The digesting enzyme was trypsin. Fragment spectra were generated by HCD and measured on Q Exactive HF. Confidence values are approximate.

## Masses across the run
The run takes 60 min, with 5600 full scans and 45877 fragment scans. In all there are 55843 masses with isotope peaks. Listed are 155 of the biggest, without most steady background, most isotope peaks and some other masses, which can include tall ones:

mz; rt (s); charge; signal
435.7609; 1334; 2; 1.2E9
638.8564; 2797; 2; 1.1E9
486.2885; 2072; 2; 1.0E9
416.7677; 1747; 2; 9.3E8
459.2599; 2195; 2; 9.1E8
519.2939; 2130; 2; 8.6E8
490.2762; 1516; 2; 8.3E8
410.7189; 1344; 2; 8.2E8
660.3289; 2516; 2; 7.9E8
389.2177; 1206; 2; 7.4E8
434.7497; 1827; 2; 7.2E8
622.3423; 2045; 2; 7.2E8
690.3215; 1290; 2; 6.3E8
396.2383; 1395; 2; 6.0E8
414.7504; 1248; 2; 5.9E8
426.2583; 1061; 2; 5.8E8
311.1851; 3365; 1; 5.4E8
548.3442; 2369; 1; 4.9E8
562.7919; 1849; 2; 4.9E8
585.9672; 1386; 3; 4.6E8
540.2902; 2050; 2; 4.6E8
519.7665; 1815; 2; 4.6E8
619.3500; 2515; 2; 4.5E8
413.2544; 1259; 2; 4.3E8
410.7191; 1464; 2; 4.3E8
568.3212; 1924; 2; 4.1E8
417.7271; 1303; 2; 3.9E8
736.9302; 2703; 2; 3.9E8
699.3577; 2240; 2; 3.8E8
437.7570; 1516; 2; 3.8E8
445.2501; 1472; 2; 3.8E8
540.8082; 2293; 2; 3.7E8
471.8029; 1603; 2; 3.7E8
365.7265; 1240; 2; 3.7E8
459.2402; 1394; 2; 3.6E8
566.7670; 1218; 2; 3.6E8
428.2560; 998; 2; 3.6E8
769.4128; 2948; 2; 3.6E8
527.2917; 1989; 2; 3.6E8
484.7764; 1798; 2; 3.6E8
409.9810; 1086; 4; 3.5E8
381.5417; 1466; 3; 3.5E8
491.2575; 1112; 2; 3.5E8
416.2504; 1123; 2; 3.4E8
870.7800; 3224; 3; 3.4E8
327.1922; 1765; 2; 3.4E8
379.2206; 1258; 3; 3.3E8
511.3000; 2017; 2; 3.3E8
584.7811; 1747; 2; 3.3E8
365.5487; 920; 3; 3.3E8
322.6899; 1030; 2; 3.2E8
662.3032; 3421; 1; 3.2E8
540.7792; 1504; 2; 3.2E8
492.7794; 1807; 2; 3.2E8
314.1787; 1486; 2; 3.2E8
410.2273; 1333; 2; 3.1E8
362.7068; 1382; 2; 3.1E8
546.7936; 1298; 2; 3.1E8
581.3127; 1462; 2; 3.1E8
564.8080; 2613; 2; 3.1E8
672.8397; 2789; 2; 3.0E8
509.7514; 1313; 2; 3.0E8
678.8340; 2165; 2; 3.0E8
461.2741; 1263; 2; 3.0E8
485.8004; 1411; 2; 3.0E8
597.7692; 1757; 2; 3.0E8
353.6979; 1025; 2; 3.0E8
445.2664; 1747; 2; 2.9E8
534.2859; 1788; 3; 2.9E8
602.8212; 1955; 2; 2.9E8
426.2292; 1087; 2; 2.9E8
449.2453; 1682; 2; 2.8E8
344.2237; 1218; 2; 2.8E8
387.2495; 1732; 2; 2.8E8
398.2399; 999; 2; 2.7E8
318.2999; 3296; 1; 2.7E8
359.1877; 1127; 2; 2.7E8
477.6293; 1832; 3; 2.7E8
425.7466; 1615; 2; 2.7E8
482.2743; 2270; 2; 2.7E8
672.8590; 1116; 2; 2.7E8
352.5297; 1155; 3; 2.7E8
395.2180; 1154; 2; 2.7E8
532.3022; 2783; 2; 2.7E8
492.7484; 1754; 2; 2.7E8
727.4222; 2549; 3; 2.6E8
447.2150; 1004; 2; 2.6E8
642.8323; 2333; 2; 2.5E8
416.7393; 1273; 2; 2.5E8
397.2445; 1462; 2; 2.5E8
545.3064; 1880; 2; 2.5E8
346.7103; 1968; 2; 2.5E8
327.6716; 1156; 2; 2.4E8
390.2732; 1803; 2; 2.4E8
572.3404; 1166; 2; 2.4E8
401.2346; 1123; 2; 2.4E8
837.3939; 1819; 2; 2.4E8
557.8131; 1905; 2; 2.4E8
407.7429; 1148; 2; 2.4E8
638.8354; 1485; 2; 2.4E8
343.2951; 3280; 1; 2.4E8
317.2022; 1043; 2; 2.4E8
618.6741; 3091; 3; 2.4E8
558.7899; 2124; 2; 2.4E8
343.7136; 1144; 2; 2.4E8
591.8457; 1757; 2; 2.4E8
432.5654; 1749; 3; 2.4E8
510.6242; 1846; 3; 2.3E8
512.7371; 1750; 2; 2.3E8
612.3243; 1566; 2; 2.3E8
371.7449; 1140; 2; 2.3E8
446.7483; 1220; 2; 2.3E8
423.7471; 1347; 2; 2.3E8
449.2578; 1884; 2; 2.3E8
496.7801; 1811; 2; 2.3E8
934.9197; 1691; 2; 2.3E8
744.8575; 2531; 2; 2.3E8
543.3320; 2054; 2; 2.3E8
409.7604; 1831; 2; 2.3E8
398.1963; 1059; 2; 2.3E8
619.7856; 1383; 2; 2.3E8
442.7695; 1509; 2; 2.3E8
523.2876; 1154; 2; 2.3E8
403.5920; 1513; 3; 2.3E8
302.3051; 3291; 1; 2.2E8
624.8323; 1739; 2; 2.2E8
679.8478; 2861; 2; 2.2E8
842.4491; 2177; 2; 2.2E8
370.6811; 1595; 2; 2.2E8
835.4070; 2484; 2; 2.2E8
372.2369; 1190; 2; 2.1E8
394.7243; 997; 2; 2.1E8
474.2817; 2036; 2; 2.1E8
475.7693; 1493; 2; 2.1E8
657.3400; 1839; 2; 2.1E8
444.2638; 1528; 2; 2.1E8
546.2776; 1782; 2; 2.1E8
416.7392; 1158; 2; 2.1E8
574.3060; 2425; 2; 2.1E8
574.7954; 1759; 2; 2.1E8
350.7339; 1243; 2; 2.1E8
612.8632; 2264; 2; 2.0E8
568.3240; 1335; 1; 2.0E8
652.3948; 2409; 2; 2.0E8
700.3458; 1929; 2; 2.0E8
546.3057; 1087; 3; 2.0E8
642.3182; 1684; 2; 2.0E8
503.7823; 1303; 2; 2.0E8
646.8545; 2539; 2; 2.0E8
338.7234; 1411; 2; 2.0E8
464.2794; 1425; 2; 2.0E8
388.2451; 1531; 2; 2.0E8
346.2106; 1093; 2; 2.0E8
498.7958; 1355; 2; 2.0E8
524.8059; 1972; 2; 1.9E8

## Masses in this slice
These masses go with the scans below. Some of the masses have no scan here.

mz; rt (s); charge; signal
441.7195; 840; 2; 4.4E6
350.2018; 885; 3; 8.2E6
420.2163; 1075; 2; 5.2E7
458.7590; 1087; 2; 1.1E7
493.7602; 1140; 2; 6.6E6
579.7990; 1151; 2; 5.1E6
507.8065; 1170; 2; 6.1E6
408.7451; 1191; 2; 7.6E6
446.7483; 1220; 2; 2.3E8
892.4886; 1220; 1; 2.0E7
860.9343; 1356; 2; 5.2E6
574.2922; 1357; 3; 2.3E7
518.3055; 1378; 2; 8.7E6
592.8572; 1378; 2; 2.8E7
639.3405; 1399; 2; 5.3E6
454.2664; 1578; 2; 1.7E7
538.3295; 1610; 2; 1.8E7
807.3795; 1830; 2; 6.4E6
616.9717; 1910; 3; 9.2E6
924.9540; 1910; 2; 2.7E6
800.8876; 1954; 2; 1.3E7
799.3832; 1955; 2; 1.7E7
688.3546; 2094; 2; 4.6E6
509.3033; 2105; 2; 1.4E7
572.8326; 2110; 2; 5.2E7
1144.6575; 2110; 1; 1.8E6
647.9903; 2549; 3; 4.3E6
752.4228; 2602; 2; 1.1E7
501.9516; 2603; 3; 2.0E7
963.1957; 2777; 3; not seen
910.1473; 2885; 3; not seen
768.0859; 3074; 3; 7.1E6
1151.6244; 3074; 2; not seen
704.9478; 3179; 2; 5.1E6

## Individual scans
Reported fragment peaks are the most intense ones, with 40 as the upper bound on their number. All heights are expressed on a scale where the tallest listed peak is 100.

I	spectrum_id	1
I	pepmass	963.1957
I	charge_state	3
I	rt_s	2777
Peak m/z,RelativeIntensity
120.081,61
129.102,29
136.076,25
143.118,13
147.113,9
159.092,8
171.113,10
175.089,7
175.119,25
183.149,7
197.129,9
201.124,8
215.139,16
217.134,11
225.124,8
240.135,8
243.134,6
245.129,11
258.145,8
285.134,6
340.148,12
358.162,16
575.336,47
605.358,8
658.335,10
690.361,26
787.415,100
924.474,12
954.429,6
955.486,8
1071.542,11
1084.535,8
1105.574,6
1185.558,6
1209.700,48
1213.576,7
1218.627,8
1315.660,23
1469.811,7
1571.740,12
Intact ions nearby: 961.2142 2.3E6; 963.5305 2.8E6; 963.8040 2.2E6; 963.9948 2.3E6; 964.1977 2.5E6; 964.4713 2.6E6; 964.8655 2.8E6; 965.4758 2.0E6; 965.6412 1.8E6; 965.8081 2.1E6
Leading candidate: TKGGMIVDVFGIEAFLPGSQIDVKPIR
Match confidence: toss-up, 60%
Competing matches: other - toss-up, 40%
Assigned peaks:
- 175.119: y1 +R
- 1209.700: y11
- 605.358: y11^2+
- 1105.574: b11
- 120.081: imm(F)
Probable second peptide in the scan: ELDLFSLHEEGPGFPFFHPNGMVIR, charge 3, m/z 962.47; its peaks: b2 243.134, b3 358.162, y5 575.336, b8 955.486, b9 1084.535, b10 1213.576, b14 1571.740

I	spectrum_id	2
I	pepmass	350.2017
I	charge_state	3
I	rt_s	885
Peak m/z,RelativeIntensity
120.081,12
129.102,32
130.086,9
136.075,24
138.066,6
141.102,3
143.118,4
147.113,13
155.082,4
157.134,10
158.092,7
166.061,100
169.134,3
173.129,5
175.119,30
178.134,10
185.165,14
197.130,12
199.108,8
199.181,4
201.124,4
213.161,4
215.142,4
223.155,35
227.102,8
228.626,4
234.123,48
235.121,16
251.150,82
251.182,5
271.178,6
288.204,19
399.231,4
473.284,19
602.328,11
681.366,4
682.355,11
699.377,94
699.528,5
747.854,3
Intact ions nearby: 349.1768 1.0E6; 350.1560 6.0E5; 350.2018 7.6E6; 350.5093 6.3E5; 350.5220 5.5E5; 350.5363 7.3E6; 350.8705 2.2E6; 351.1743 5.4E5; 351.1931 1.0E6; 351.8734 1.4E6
Leading candidate: VIHPEGQLR
Match confidence: very likely, 95%
Assigned peaks:
- 175.119: y1 +R
- 288.204: y2 +L
- 473.284: y4 +GQ
- 602.328: y5 +E
- 699.377: y6 +P
- 213.161: b2 +VI
- 158.092: y1-17
- 271.178: y2-17
- 399.231: y3-17
- 681.366: y6-18
- 682.355: y6-17
- 185.165: a2

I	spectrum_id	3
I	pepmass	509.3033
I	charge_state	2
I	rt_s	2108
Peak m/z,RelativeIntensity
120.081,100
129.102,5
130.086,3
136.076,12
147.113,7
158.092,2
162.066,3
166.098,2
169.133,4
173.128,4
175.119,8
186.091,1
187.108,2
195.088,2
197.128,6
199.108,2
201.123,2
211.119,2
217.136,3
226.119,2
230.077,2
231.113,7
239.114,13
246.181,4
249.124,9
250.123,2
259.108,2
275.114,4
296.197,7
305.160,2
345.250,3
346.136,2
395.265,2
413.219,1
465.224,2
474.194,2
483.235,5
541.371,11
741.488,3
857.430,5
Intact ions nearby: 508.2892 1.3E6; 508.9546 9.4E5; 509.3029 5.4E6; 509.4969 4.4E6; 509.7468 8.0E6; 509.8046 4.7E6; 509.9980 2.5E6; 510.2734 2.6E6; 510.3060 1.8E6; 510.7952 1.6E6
Leading candidate: EFSLPVVVK
Match confidence: near certain, 99%
Assigned peaks:
- 147.113: y1 +K
- 246.181: y2 +V
- 345.250: y3 +V
- 541.371: y5 +PV
- 741.488: y7 +SL
- 129.102: y1-18
- 130.086: y1-17
- 259.108: b2-18
- 346.136: b3-18
- 249.124: a2
- 169.133: internal PV-28
- 173.128: internal SL-28
- 197.128: internal PV
- 201.123: internal SL
- 296.197: internal PVV
- 395.265: internal PVVV
- 120.081: imm(F)

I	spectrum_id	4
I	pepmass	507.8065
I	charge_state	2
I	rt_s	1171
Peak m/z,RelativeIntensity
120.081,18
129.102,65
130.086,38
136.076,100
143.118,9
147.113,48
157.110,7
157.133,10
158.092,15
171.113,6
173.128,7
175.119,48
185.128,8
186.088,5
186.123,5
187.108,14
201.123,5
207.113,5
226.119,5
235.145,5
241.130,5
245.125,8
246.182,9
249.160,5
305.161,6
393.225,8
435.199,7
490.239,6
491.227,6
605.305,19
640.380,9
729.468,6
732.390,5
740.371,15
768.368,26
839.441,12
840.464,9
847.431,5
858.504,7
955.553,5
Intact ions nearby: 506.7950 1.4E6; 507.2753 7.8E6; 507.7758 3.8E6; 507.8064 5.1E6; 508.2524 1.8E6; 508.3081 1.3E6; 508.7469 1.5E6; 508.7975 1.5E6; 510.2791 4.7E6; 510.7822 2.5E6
Leading candidate: REILQISR
Match confidence: near certain, 98%
Assigned peaks:
- 175.119: y1 +R
- 729.468: y6
- 858.504: y7 +E
- 640.380: b5
- 157.110: y1-18
- 158.092: y1-17
- 245.125: y2-17

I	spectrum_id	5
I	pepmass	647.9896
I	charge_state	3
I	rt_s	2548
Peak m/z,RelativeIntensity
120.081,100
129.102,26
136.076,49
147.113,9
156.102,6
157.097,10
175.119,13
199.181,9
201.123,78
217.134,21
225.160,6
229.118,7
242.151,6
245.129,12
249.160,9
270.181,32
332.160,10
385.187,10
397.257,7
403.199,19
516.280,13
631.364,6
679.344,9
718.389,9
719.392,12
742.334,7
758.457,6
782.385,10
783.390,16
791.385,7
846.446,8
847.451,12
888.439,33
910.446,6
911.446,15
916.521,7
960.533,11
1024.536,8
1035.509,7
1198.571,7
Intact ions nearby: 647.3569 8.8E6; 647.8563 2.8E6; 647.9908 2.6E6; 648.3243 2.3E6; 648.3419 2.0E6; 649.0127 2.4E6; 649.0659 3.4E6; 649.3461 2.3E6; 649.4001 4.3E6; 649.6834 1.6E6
Leading candidate: DIPFSAIYFPC(+57.02)YAHLK
Match confidence: near certain, 99%
Assigned peaks:
- 147.113: y1 +K
- 397.257: y3 +HL
- 791.385: y6 +C(+57.02)YA
- 888.439: y7 +P
- 1035.509: y8 +F
- 1198.571: y9 +Y
- 229.118: b2 +DI
- 129.102: y1-18
- 201.123: a2
- 217.134: internal PF-28
- 245.129: internal PF
- 332.160: internal PFS
- 403.199: internal PFSA
- 516.280: internal PFSAI
- 679.344: internal PFSAIY
- 742.334: internal PC(+57.02)YAHL
- 120.081: imm(F)
- 136.076: imm(Y)

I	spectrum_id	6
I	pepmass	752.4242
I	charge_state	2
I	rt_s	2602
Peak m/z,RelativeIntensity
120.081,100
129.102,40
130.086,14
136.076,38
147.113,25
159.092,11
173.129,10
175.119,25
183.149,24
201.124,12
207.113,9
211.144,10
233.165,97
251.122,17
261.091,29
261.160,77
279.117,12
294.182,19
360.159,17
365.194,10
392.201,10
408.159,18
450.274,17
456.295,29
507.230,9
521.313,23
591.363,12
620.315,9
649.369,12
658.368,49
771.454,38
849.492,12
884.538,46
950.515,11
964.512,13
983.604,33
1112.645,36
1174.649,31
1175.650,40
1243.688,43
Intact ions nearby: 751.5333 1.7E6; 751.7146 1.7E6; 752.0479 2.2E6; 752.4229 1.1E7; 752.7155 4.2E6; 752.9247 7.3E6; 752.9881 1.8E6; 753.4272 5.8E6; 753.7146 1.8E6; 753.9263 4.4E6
Leading candidate: IFMEVLLHAGVFK
Match confidence: near certain, 99%
Assigned peaks:
- 147.113: y1 +K
- 294.182: y2 +F
- 450.274: y4 +GV
- 521.313: y5 +A
- 658.368: y6 +H
- 771.454: y7 +L
- 884.538: y8 +L
- 983.604: y9 +V
- 1112.645: y10 +E
- 1243.688: y11 +M
- 261.160: b2 +IF
- 392.201: b3 +M
- 620.315: b5 +EV
- 129.102: y1-18
- 130.086: y1-17
- 233.165: a2
- 251.122: internal FM-28
- 261.091: internal ME
- 279.117: internal FM
- 360.159: internal MEV
- 365.194: internal HAGV
- 408.159: internal FME
- 507.230: internal FMEV
- 120.081: imm(F)

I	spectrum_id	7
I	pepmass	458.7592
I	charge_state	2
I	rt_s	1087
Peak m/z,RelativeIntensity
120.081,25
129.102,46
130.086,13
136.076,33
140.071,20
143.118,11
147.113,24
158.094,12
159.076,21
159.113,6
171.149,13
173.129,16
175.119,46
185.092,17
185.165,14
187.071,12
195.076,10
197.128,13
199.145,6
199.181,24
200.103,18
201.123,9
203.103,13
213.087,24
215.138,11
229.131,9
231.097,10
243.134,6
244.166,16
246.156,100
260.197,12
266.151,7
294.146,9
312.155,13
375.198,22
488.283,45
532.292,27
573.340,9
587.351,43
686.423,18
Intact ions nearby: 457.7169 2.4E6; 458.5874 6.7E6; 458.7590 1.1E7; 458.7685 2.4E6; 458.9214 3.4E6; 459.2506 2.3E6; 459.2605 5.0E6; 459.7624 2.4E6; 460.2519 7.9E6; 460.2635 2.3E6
Leading candidate: ETVVIEAR
Match confidence: near certain, 99%
Assigned peaks:
- 175.119: y1 +R
- 246.156: y2 +A
- 375.198: y3 +E
- 488.283: y4 +I
- 587.351: y5 +V
- 686.423: y6 +V
- 231.097: b2 +ET
- 158.094: y1-17
- 229.131: y2-17
- 213.087: b2-18
- 312.155: b3-18
- 203.103: a2
- 171.149: internal VV-28
- 173.129: internal TV-28
- 199.145: internal VV
- 201.123: internal TV
- 215.138: internal IE-28
- 243.134: internal IE

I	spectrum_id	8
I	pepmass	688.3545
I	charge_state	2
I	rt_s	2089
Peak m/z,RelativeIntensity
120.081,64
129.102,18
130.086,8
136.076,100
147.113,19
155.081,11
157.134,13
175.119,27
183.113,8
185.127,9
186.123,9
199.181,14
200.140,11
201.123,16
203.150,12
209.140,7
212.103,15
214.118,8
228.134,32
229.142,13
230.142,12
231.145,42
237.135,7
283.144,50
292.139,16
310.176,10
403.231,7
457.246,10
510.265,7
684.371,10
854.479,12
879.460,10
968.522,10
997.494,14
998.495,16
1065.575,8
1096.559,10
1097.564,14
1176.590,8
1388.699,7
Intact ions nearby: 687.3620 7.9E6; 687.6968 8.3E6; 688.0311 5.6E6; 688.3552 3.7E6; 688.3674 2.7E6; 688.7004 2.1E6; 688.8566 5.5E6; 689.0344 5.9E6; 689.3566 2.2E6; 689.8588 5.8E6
Leading candidate: FYPNAVQVFYK
Match confidence: near certain, 99%
Assigned peaks:
- 147.113: y1 +K
- 310.176: y2 +Y
- 457.246: y3 +F
- 684.371: y5 +QV
- 854.479: y7 +AV
- 968.522: y8 +N
- 1065.575: y9 +P
- 129.102: y1-18
- 130.086: y1-17
- 283.144: a2
- 200.140: internal VQ-28
- 212.103: internal PN
- 228.134: internal VQ
- 510.265: internal PNAVQ
- 120.081: imm(F)
- 136.076: imm(Y)

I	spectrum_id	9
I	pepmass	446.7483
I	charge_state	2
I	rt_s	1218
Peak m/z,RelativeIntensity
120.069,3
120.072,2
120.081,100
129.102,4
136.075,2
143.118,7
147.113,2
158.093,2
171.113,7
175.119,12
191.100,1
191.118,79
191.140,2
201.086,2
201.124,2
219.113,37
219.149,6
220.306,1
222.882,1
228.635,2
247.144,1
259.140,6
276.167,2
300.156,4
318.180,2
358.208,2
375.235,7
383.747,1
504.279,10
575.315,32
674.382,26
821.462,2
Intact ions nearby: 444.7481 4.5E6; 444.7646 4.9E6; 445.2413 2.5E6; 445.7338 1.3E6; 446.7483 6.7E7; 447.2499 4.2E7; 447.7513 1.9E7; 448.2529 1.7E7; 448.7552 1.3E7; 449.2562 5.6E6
Leading candidate: AFVAEVTR
Match confidence: near certain, 99%
Assigned peaks:
- 175.119: y1 +R
- 276.167: y2 +T
- 375.235: y3 +V
- 504.279: y4 +E
- 575.315: y5 +A
- 674.382: y6 +V
- 821.462: y7 +F
- 219.113: b2 +AF
- 318.180: b3 +V
- 158.093: y1-17
- 259.140: y2-17
- 358.208: y3-17
- 191.118: a2
- 143.118: internal VA-28
- 171.113: internal VA
- 201.086: internal AE
- 201.124: internal VT
- 219.149: internal FV-28
- 247.144: internal FV
- 300.156: internal VAE
- 120.081: imm(F)

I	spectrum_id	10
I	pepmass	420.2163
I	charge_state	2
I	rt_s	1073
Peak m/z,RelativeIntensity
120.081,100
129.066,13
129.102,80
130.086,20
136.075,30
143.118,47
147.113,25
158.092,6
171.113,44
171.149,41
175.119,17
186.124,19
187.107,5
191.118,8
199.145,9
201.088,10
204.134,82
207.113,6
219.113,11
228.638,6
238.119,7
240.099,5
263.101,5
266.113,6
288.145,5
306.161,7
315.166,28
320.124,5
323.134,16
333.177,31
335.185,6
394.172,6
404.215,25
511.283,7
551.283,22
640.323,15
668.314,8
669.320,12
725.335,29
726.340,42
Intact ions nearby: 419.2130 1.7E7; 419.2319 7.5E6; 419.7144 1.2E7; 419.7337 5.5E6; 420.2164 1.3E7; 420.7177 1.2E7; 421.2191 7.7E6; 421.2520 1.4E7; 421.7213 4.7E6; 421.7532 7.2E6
Leading candidate: no peptide assigned

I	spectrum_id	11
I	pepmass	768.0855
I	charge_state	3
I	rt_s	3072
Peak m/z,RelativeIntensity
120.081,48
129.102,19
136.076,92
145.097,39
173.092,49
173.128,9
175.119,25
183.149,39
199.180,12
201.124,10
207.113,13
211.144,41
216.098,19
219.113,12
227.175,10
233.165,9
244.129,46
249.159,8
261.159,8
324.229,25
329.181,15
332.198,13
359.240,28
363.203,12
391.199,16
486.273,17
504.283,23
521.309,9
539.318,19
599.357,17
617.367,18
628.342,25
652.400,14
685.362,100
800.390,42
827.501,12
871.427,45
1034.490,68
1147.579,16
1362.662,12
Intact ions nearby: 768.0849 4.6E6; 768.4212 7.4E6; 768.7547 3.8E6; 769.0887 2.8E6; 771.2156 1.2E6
Leading candidate: TAAFLLPILSQIYADGPGDALR
Match confidence: near certain, 99%
Assigned peaks:
- 175.119: y1 +R
- 359.240: y3 +AL
- 628.342: y6 +PGD
- 685.362: y7 +G
- 800.390: y8 +D
- 871.427: y9 +A
- 1034.490: y10 +Y
- 1147.579: y11 +I
- 1362.662: y13 +SQ
- 173.092: b2 +TA
- 244.129: b3 +A
- 391.199: b4 +F
- 504.283: b5 +L
- 617.367: b6 +L
- 827.501: b8 +PI
- 486.273: b5-18
- 599.357: b6-18
- 145.097: a2
- 363.203: a4
- 173.128: internal LS-28
- 183.149: internal LP-28
- 199.180: internal LL-28
- 201.124: internal LS
- 211.144: internal LP
- 216.098: internal SQ
- 219.113: internal AF
- 227.175: internal LL
- 233.165: internal FL-28
- 261.159: internal FL
- 324.229: internal LLP
- 329.181: internal LSQ
- 332.198: internal AFL
- 539.318: internal PILSQ
- 652.400: internal PILSQI
- 120.081: imm(F)
- 136.076: imm(Y)

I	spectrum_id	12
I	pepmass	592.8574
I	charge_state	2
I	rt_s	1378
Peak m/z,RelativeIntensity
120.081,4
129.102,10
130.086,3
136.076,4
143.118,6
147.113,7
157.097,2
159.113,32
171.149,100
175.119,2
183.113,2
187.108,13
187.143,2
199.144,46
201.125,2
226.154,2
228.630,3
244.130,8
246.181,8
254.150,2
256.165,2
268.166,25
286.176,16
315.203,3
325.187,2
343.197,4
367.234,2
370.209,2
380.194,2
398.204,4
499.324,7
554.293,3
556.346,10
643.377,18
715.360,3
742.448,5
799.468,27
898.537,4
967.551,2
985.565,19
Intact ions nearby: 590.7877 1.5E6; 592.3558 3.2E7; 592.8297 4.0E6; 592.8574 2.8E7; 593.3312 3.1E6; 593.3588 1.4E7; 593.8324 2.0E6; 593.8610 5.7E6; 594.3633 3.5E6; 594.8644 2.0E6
Leading candidate: VVSVGVSGPGVVK picked at isotope +1
Match confidence: near certain, 99%
Assigned peaks:
- 147.113: y1 +K
- 246.181: y2 +V
- 499.324: y5 +PGV
- 556.346: y6 +G
- 643.377: y7 +S
- 742.448: y8 +V
- 799.468: y9 +G
- 898.537: y10 +V
- 985.565: y11 +S
- 199.144: b2 +VV
- 286.176: b3 +S
- 129.102: y1-18
- 130.086: y1-17
- 967.551: y11-18
- 268.166: b3-18
- 367.234: b4-18
- 171.149: a2
- 157.097: internal VG
- 159.113: internal VS-28
- 187.108: internal VS
- 244.130: internal SVG
- 254.150: internal PGV
- 256.165: internal VGV
- 343.197: internal VSVG

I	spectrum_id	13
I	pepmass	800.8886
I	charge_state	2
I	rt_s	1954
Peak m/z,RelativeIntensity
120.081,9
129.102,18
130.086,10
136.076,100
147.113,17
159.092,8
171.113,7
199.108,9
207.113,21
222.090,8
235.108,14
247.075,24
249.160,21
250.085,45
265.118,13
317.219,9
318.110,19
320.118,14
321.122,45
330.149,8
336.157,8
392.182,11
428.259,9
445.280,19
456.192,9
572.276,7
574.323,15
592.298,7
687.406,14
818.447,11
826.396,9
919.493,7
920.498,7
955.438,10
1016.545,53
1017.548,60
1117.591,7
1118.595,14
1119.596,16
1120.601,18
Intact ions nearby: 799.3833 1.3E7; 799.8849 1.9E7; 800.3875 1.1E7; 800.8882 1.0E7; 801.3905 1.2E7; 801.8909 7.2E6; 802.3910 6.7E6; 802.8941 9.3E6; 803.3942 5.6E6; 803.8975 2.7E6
Leading candidate: MDAYTPTMLEQGIK picked at isotope +3
Match confidence: near certain, 99%
Assigned peaks:
- 147.113: y1 +K
- 317.219: y3 +GI
- 445.280: y4 +Q
- 574.323: y5 +E
- 687.406: y6 +L
- 818.447: y7 +M
- 919.493: y8 +T
- 1016.545: y9 +P
- 1117.591: y10 +T
- 247.075: b2 +MD
- 318.110: b3 +A
- 129.102: y1-18
- 130.086: y1-17
- 171.113: internal GI
- 199.108: internal TP
- 207.113: internal AY-28
- 235.108: internal AY
- 265.118: internal YT
- 330.149: internal PTM
- 336.157: internal AYT
- 572.276: internal PTMLE
- 136.076: imm(Y)
- 920.498: y8 isotope
- 1017.548: y9 isotope
- 1118.595: y10 isotope
- 1119.596: y10 2nd isotope
- 1120.601: y10 3rd isotope

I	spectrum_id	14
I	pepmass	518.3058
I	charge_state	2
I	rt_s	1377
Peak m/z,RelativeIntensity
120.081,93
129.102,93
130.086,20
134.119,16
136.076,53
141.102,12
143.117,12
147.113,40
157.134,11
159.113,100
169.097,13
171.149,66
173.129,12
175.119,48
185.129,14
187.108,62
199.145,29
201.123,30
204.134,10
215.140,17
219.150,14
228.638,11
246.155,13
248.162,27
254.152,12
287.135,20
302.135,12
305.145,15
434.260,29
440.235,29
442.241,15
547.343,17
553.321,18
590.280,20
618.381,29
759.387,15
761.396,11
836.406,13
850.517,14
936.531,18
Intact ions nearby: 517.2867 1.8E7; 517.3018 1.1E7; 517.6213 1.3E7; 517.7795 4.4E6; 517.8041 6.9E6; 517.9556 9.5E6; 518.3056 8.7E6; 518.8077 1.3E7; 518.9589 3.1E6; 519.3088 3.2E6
Leading candidate: VSDIAISVTK picked at isotope +3
Match confidence: near certain, 99%
Assigned peaks:
- 147.113: y1 +K
- 248.162: y2 +T
- 434.260: y4 +SV
- 547.343: y5 +I
- 618.381: y6 +A
- 187.108: b2 +VS
- 302.135: b3 +D
- 129.102: y1-18
- 130.086: y1-17
- 169.097: b2-18
- 159.113: a2

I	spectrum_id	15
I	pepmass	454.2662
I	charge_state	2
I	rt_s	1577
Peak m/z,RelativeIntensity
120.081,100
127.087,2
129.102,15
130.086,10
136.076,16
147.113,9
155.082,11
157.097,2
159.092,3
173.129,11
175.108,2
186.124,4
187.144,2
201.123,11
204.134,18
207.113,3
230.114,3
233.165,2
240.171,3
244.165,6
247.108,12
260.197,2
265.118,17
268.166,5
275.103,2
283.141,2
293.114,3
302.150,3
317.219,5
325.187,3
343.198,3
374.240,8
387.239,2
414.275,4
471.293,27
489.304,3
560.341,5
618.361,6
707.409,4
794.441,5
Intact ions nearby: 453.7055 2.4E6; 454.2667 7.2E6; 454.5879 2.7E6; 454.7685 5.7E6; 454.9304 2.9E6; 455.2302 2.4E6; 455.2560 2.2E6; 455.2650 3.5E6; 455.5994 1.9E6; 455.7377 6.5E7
Leading candidate: LSFATQLK
Match confidence: near certain, 99%
Assigned peaks:
- 147.113: y1 +K
- 260.197: y2 +L
- 489.304: y4 +TQ
- 560.341: y5 +A
- 707.409: y6 +F
- 794.441: y7 +S
- 201.123: b2 +LS
- 129.102: y1-18
- 130.086: y1-17
- 471.293: y4-18
- 173.129: a2
- 230.114: internal TQ
- 325.187: internal TQL-18
- 343.198: internal TQL
- 120.081: imm(F)

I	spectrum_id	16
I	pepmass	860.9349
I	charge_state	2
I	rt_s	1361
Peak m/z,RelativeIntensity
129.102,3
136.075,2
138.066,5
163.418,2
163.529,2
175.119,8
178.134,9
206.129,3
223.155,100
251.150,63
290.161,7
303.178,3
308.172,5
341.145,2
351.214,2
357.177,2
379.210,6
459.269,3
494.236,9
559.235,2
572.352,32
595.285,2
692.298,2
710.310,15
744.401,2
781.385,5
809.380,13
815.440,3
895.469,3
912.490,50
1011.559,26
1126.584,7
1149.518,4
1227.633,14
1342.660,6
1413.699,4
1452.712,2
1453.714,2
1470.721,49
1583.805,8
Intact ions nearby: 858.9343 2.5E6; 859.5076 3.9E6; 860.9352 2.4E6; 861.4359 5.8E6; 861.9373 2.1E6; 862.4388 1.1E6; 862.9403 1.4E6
Leading candidate: HIGADTDVPAGDIGVGAR
Match confidence: near certain, 99%
Assigned peaks:
- 175.119: y1 +R
- 303.178: y3 +GA
- 459.269: y5 +GV
- 572.352: y6 +I
- 744.401: y8 +GD
- 815.440: y9 +A
- 912.490: y10 +P
- 1011.559: y11 +V
- 1126.584: y12 +D
- 1227.633: y13 +T
- 1342.660: y14 +D
- 1413.699: y15 +A
- 1470.721: y16 +G
- 1583.805: y17 +I
- 251.150: b2 +HI
- 308.172: b3 +G
- 379.210: b4 +A
- 494.236: b5 +D
- 595.285: b6 +T
- 710.310: b7 +D
- 809.380: b8 +V
- 1149.518: b12
- 895.469: y10-17
- 1452.712: y16-18
- 290.161: b3-18
- 692.298: b7-18
- 223.155: a2
- 351.214: a4
- 781.385: a8
- 341.145: internal PAGD
- 357.177: internal IGAD
- 1453.714: y16-18 isotope

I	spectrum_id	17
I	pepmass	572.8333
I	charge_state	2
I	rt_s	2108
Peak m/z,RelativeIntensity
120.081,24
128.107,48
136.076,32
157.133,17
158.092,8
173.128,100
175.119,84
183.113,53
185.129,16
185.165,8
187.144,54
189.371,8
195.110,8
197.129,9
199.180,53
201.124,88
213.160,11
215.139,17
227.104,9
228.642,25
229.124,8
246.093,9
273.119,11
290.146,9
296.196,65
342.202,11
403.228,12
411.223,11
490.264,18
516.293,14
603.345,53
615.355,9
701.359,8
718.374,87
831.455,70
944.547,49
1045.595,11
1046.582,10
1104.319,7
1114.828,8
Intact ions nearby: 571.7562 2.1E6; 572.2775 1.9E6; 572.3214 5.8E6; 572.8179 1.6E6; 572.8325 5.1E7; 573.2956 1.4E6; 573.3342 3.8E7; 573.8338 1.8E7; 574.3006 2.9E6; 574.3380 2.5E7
Leading candidate: VTIIDLSIDR
Match confidence: near certain, 99%
Assigned peaks:
- 175.119: y1 +R
- 290.146: y2 +D
- 403.228: y3 +I
- 490.264: y4 +S
- 603.345: y5 +L
- 718.374: y6 +D
- 831.455: y7 +I
- 944.547: y8 +I
- 1045.595: y9 +T
- 201.124: b2 +VT
- 158.092: y1-17
- 273.119: y2-17
- 701.359: y6-17
- 183.113: b2-18
- 296.196: b3-18
- 173.128: a2
- 187.144: internal TI-28
- 197.129: internal TI-18
- 215.139: internal TI
- 342.202: internal IID

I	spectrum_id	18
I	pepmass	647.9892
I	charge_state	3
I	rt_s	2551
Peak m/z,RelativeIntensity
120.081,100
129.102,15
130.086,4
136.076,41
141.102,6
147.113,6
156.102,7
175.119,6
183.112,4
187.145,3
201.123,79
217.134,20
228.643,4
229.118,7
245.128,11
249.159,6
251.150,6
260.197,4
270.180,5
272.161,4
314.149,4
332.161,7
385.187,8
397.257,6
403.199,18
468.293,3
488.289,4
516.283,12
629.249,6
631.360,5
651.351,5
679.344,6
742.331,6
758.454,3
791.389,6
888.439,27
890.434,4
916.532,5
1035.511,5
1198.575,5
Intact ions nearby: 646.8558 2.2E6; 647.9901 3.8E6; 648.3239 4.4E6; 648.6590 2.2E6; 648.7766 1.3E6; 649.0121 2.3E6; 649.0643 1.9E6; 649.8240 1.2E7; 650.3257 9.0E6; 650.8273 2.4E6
Same precursor as scan 5 and at about the same time. Recurring here: that scan's b2, y1, y3, y6, y7, y8 and y9.
Leading candidate: DIPFSAIYFPC(+57.02)YAHLK
Match confidence: near certain, 99%
Assigned peaks:
- 147.113: y1 +K
- 260.197: y2 +L
- 397.257: y3 +H
- 468.293: y4 +A
- 631.360: y5 +Y
- 791.389: y6 +C(+57.02)
- 888.439: y7 +P
- 1035.511: y8 +F
- 1198.575: y9 +Y
- 229.118: b2 +DI
- 129.102: y1-18
- 130.086: y1-17
- 201.123: a2
- 217.134: internal PF-28
- 245.128: internal PF
- 251.150: internal HL
- 272.161: internal SAI
- 314.149: internal PFS-18
- 332.161: internal PFS
- 403.199: internal PFSA
- 516.283: internal PFSAI
- 629.249: internal PC(+57.02)YAH
- 679.344: internal PFSAIY
- 742.331: internal PC(+57.02)YAHL
- 120.081: imm(F)
- 136.076: imm(Y)

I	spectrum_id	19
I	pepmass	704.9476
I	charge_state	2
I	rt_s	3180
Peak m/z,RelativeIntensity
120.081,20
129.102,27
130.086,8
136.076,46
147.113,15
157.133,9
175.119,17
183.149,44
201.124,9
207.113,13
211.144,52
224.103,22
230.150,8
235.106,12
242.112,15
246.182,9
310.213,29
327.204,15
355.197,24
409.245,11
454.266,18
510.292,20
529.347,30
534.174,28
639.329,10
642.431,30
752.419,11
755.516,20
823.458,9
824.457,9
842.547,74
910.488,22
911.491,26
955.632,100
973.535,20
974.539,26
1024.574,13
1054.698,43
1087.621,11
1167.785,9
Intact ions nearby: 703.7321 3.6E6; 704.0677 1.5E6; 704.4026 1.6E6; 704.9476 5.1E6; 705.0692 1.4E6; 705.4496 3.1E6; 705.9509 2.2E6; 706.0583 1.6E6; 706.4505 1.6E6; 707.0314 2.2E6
Leading candidate: GSPLVISLIGALLR
Match confidence: near certain, 99%
Assigned peaks:
- 175.119: y1 +R
- 529.347: y5
- 642.431: y6 +I
- 755.516: y7 +L
- 842.547: y8 +S
- 955.632: y9 +I
- 1054.698: y10 +V
- 1167.785: y11 +L
- 242.112: b3 +GSP
- 355.197: b4 +L
- 454.266: b5 +V
- 224.103: b3-18
- 327.204: a4
- 183.149: internal PL-28
- 201.124: internal IS
- 211.144: internal PL
- 310.213: internal PLV

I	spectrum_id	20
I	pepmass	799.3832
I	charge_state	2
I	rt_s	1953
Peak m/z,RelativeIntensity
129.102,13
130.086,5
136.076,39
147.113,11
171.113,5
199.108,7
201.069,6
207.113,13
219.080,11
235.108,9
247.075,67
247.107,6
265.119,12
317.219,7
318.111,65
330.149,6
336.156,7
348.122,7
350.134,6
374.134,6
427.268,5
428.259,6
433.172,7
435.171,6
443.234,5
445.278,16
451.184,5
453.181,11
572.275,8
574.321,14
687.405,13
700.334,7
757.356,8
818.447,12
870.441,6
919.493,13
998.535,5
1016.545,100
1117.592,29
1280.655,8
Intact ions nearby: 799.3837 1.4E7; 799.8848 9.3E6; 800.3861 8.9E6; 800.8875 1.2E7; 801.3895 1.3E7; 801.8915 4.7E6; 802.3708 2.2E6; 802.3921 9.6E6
Leading candidate: MDAYTPTMLEQGIK
Match confidence: near certain, 99%
Assigned peaks:
- 147.113: y1 +K
- 317.219: y3 +GI
- 445.278: y4 +Q
- 574.321: y5 +E
- 687.405: y6 +L
- 818.447: y7 +M
- 919.493: y8 +T
- 1016.545: y9 +P
- 1117.592: y10 +T
- 1280.655: y11 +Y
- 247.075: b2 +MD
- 318.111: b3 +A
- 129.102: y1-18
- 130.086: y1-17
- 427.268: y4-18
- 998.535: y9-18
- 219.080: a2
- 171.113: internal GI
- 199.108: internal TP
- 207.113: internal AY-28
- 235.108: internal AY
- 247.107: internal YT-18
- 265.119: internal YT
- 330.149: internal PTM
- 336.156: internal AYT
- 350.134: internal DAY
- 443.234: internal PTML
- 451.184: internal DAYT
- 572.275: internal PTMLE
- 700.334: internal PTMLEQ
- 136.076: imm(Y)

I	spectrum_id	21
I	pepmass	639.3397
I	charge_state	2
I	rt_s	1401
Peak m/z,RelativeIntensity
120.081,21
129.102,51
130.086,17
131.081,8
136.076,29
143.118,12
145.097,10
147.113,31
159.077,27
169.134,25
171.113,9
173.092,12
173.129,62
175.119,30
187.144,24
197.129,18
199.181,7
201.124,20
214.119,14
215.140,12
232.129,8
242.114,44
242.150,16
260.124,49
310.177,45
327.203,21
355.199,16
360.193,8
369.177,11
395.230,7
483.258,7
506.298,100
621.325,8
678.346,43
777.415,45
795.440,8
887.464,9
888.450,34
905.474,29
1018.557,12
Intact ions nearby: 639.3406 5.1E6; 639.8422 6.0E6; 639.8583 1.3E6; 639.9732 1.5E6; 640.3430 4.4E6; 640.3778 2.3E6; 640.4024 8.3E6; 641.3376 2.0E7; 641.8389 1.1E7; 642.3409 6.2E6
Leading candidate: TGTIQVGDPVYK
Match confidence: near certain, 99%
Assigned peaks:
- 147.113: y1 +K
- 310.177: y2 +Y
- 506.298: y4 +PV
- 621.325: y5 +D
- 678.346: y6 +G
- 777.415: y7 +V
- 905.474: y8 +Q
- 1018.557: y9 +I
- 159.077: b2 +TG
- 260.124: b3 +T
- 129.102: y1-18
- 130.086: y1-17
- 887.464: y8-18
- 888.450: y8-17
- 242.114: b3-18
- 355.199: b4-18
- 483.258: b5-18
- 131.081: a2
- 232.129: a3
- 169.134: internal PV-28
- 187.144: internal TI-28
- 197.129: internal PV
- 215.140: internal TI
- 242.150: internal IQ
- 360.193: internal PVY
- 369.177: internal VGDP
- 136.076: imm(Y)

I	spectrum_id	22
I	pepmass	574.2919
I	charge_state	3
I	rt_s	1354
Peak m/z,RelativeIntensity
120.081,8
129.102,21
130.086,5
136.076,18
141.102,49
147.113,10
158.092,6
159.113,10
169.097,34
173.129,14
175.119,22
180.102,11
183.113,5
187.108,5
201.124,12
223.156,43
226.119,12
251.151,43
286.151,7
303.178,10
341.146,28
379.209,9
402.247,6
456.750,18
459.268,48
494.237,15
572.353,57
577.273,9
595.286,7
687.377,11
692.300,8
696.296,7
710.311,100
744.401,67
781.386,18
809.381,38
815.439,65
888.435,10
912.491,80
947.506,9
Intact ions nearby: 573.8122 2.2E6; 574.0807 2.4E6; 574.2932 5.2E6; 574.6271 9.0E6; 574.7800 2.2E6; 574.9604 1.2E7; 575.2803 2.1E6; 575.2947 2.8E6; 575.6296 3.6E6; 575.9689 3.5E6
The same neutral mass as scan 16, at another charge and at about the same time. Recurring here: that scan's b8, y1, y3, y5, y6, y8, y9 and y10.
Leading candidate: HIGADTDVPAGDIGVGAR
Match confidence: near certain, 99%
Assigned peaks:
- 175.119: y1 +R
- 303.178: y3 +GA
- 402.247: y4 +V
- 459.268: y5 +G
- 572.353: y6 +I
- 687.377: y7 +D
- 744.401: y8 +G
- 815.439: y9 +A
- 912.491: y10 +P
- 456.750: y10^2+
- 251.151: b2 +HI
- 379.209: b4 +GA
- 494.237: b5 +D
- 595.286: b6 +T
- 710.311: b7 +D
- 809.381: b8 +V
- 158.092: y1-17
- 286.151: y3-17
- 577.273: b6-18
- 692.300: b7-18
- 223.156: a2
- 781.386: a8
- 141.102: internal PA-28
- 169.097: internal PA
- 226.119: internal PAG
- 341.146: internal PAGD

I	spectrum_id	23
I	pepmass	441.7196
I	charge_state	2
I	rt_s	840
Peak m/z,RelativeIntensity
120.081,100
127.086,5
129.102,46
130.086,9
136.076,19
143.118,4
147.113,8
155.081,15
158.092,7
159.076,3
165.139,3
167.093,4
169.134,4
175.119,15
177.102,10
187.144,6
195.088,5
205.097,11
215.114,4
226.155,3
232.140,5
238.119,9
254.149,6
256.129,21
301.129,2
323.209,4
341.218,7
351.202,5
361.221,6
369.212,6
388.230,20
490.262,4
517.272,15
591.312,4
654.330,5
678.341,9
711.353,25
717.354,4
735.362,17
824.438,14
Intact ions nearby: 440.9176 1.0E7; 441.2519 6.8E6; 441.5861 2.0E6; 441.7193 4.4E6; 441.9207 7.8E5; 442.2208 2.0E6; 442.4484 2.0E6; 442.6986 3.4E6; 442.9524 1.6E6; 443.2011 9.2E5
Leading candidate: FGSTESVR
Match confidence: near certain, 99%
Assigned peaks:
- 175.119: y1 +R
- 361.221: y3 +SV
- 490.262: y4 +E
- 591.312: y5 +T
- 678.341: y6 +S
- 735.362: y7 +G
- 205.097: b2 +FG
- 158.092: y1-17
- 717.354: y7-18
- 177.102: a2
- 120.081: imm(F)

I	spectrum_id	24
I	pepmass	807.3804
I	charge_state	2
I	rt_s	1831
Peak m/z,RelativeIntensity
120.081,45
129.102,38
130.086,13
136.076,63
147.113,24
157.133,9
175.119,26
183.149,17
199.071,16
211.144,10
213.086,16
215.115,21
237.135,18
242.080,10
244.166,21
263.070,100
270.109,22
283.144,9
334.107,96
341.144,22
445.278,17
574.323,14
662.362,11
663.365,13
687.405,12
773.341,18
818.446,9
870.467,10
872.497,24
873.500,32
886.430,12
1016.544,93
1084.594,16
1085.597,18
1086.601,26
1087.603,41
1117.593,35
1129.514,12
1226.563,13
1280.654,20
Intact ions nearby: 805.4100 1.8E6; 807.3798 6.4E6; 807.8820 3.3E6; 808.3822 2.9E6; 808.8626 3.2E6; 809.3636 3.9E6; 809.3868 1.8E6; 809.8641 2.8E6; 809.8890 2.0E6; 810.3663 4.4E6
Compared with scan 20, this peptide measures about 15.99 Da heavier. Recurring here: that scan's y1, y4, y5, y6, y7, y9, y10 and y11. Shifted by that mass: that scan's b2 to 263.070, b3 to 334.107.
Leading candidate: M(+15.99)DAYTPTMLEQGIK
Match confidence: near certain, 99%
Assigned peaks:
- 147.113: y1 +K
- 445.278: y4 +QGI
- 574.323: y5 +E
- 687.405: y6 +L
- 818.446: y7 +M
- 1016.544: y9 +PT
- 1117.593: y10 +T
- 1280.654: y11 +Y
- 263.070: b2 +M(+15.99)D
- 334.107: b3 +A
- 129.102: y1-18
- 130.086: y1-17
- 199.071: b2-64
- 270.109: b3-64
- 136.076: imm(Y)

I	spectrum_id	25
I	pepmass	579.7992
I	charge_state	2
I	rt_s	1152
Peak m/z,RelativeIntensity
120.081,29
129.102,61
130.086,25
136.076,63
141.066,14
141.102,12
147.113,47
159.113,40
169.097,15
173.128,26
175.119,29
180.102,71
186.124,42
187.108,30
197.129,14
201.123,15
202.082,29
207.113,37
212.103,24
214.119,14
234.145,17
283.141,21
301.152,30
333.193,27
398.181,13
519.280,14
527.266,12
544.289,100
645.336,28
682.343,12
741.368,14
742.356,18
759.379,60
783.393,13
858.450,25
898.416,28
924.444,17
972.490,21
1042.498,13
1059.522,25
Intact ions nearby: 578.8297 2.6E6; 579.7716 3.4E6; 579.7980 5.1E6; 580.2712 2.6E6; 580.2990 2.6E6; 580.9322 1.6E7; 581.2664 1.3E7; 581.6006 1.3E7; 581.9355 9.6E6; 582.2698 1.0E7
Leading candidate: VSNVNTPNWK
Match confidence: near certain, 99%
Assigned peaks:
- 147.113: y1 +K
- 333.193: y2 +W
- 544.289: y4 +PN
- 645.336: y5 +T
- 759.379: y6 +N
- 858.450: y7 +V
- 972.490: y8 +N
- 1059.522: y9 +S
- 187.108: b2 +VS
- 301.152: b3 +N
- 129.102: y1-18
- 130.086: y1-17
- 527.266: y4-17
- 741.368: y6-18
- 742.356: y6-17
- 1042.498: y9-17
- 169.097: b2-18
- 283.141: b3-18
- 159.113: a2
- 186.124: internal NV-28
- 202.082: internal SN
- 212.103: internal PN
- 214.119: internal NV
- 398.181: internal PNW

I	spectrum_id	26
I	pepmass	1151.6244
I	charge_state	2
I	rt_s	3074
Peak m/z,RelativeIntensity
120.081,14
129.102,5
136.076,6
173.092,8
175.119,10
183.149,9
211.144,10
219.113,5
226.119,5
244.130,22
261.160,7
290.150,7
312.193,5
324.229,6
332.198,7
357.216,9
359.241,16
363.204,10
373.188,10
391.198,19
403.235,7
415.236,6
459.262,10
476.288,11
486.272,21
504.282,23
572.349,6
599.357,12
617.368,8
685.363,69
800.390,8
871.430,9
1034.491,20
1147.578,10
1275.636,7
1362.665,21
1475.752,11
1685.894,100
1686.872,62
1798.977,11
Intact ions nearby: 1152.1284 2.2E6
The same neutral mass as scan 11, at another charge and at about the same time. The peaks in common include that scan's y1, y3, y7, y8, y9, y10, y11 and y13.
Leading candidate: TAAFLLPILSQIYADGPGDALR
Match confidence: near certain, 99%
Assigned peaks:
- 175.119: y1 +R
- 359.241: y3 +AL
- 685.363: y7
- 800.390: y8 +D
- 871.430: y9 +A
- 1034.491: y10 +Y
- 1147.578: y11 +I
- 1275.636: y12 +Q
- 1362.665: y13 +S
- 1475.752: y14 +L
- 1685.894: y16 +PI
- 1798.977: y17 +L
- 173.092: b2 +TA
- 244.130: b3 +A
- 391.198: b4 +F
- 504.282: b5 +L
- 617.368: b6 +L
- 226.119: b3-18
- 373.188: b4-18
- 486.272: b5-18
- 599.357: b6-18
- 363.204: a4
- 476.288: a5
- 183.149: internal LP-28
- 211.144: internal LP
- 219.113: internal AF
- 261.160: internal FL
- 290.150: internal AAF
- 324.229: internal LLP
- 332.198: internal AFL
- 403.235: internal AAFL
- 120.081: imm(F)
- 136.076: imm(Y)

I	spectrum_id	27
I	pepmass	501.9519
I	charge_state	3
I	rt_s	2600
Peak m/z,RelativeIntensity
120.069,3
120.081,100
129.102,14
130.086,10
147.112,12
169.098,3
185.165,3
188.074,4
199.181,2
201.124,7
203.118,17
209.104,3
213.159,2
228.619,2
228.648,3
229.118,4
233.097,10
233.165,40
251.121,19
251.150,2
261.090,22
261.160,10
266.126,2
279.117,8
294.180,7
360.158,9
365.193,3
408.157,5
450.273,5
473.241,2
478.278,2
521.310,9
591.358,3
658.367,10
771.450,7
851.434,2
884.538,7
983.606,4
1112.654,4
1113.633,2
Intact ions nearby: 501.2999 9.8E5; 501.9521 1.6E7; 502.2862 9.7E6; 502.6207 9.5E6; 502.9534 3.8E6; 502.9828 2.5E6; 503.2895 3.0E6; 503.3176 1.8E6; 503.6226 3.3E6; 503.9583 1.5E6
The same neutral mass as scan 6, in a different charge state and at about the same time. Shared peaks include that scan's y2, y4, y5, y6, y7, y8, y9 and y10.
Leading candidate: IFMEVLLHAGVFK
Match confidence: near certain, 99%
Assigned peaks:
- 147.112: y1 +K
- 294.180: y2 +F
- 450.273: y4 +GV
- 521.310: y5 +A
- 658.367: y6 +H
- 771.450: y7 +L
- 884.538: y8 +L
- 983.606: y9 +V
- 1112.654: y10 +E
- 261.160: b2 +IF
- 129.102: y1-18
- 130.086: y1-17
- 233.165: a2
- 185.165: internal VL-28
- 201.124: internal EV-28
- 209.104: internal HA
- 213.159: internal VL
- 229.118: internal EV
- 233.097: internal ME-28
- 251.121: internal FM-28
- 251.150: internal LH
- 261.090: internal ME
- 266.126: internal HAG
- 279.117: internal FM
- 360.158: internal MEV
- 365.193: internal HAGV
- 408.157: internal FME
- 473.241: internal MEVL
- 120.081: imm(F)

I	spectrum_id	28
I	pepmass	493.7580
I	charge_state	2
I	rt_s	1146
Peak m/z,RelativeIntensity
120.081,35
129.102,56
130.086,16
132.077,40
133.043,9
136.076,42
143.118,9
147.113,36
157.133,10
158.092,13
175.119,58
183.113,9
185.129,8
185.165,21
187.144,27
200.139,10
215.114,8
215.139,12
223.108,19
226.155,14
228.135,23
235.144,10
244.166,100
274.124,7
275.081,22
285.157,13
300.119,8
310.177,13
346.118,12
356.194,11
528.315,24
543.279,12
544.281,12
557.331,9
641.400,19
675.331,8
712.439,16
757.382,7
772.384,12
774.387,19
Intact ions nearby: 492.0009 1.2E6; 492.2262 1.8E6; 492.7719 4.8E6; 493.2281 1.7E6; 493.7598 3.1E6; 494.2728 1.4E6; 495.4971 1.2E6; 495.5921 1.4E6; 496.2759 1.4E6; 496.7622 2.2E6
Leading candidate: NC(+57.02)AIGNIPK
Match confidence: near certain, 99%
Assigned peaks:
- 147.113: y1 +K
- 244.166: y2 +P
- 528.315: y5 +GNI
- 641.400: y6 +I
- 712.439: y7 +A
- 275.081: b2 +NC(+57.02)
- 346.118: b3 +A
- 129.102: y1-18
- 130.086: y1-17
- 226.155: y2-18
- 285.157: internal IGN
- 356.194: internal AIGN
- 133.043: imm(C(cam))

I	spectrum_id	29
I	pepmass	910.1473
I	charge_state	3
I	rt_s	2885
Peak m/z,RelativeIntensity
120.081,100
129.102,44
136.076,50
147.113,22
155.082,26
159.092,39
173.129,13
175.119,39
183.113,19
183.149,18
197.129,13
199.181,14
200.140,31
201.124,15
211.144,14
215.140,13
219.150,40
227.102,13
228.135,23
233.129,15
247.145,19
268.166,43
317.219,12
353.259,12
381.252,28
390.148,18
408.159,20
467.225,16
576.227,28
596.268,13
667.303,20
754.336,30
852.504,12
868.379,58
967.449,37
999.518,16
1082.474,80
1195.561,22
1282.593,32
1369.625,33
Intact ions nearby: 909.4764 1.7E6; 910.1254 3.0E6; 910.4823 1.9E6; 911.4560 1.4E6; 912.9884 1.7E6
Leading candidate: no reliable match

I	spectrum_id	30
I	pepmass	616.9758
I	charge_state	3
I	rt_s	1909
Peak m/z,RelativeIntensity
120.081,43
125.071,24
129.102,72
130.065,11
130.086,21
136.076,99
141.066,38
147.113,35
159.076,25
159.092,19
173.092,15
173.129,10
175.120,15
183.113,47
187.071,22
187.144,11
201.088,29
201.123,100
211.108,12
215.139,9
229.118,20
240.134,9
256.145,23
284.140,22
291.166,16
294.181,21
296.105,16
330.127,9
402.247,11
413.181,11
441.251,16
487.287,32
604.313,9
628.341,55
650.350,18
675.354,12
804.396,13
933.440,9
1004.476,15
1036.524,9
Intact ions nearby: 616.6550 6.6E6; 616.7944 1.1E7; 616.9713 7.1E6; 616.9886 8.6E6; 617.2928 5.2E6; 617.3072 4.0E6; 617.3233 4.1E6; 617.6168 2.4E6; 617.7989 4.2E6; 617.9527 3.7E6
Leading candidate: ADPWETIEEKYPVGSK
Match confidence: very likely, 90%
Assigned peaks:
- 147.113: y1 +K
- 291.166: y3 +GS
- 487.287: y5 +PV
- 650.350: y6 +Y
- 1036.524: y9 +EEK
- 187.071: b2 +AD
- 129.102: y1-18
- 130.086: y1-17
- 159.076: a2
- 413.181: internal PWE
- 136.076: imm(Y)
- 159.092: imm(W)
Probable second peptide in the scan: EVAEEAYFFK, charge 2, m/z 616.80; its peaks: b2 229.118, y2 294.181, y3 441.251, y4 604.313, y5 675.354, y6 804.396, y7 933.440, y8 1004.476

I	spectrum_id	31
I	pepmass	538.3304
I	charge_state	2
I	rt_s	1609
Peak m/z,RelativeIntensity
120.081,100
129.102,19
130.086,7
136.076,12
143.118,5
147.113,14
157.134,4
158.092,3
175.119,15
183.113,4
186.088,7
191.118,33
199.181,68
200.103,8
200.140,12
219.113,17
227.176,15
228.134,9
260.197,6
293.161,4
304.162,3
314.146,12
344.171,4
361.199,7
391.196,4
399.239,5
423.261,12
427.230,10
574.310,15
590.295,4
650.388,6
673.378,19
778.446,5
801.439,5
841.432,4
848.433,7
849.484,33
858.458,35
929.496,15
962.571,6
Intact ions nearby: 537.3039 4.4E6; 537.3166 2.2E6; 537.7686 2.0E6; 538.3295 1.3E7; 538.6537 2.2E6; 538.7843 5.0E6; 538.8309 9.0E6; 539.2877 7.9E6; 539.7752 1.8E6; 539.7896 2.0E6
Leading candidate: IIAQNIYLK
Match confidence: near certain, 99%
Assigned peaks:
- 147.113: y1 +K
- 260.197: y2 +L
- 423.261: y3 +Y
- 650.388: y5 +NI
- 778.446: y6 +Q
- 849.484: y7 +A
- 962.571: y8 +I
- 227.176: b2 +II
- 129.102: y1-18
- 130.086: y1-17
- 199.181: a2
- 314.146: internal AQN
- 391.196: internal NIY
- 427.230: internal IAQN
- 136.076: imm(Y)

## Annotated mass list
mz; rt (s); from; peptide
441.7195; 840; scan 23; FGSTESVR
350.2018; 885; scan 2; VIHPEGQLR
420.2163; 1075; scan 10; no label
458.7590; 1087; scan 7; ETVVIEAR
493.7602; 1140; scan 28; NC(+57.02)AIGNIPK
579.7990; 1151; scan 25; VSNVNTPNWK
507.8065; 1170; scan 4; REILQISR
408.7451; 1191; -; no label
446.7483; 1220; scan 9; AFVAEVTR
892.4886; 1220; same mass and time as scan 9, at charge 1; AFVAEVTR
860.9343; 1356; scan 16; HIGADTDVPAGDIGVGAR
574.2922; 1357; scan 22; HIGADTDVPAGDIGVGAR
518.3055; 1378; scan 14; VSDIAISVTK picked at isotope +3
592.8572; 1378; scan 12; VVSVGVSGPGVVK picked at isotope +1
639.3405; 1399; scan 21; TGTIQVGDPVYK
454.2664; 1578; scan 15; LSFATQLK
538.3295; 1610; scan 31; IIAQNIYLK
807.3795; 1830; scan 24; M(+15.99)DAYTPTMLEQGIK
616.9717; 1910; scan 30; ADPWETIEEKYPVGSK
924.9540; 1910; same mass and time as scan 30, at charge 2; ADPWETIEEKYPVGSK
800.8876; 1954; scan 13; MDAYTPTMLEQGIK picked at isotope +3
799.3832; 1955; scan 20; MDAYTPTMLEQGIK
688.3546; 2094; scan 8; FYPNAVQVFYK
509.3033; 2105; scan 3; EFSLPVVVK
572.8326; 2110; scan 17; VTIIDLSIDR
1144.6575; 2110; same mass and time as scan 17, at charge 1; VTIIDLSIDR
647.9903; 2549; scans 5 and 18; DIPFSAIYFPC(+57.02)YAHLK
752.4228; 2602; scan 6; IFMEVLLHAGVFK
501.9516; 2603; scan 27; IFMEVLLHAGVFK
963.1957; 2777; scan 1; TKGGMIVDVFGIEAFLPGSQIDVKPIR (uncertain)
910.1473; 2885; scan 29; no label
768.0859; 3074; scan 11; TAAFLLPILSQIYADGPGDALR
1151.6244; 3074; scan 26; TAAFLLPILSQIYADGPGDALR
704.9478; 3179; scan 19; GSPLVISLIGALLR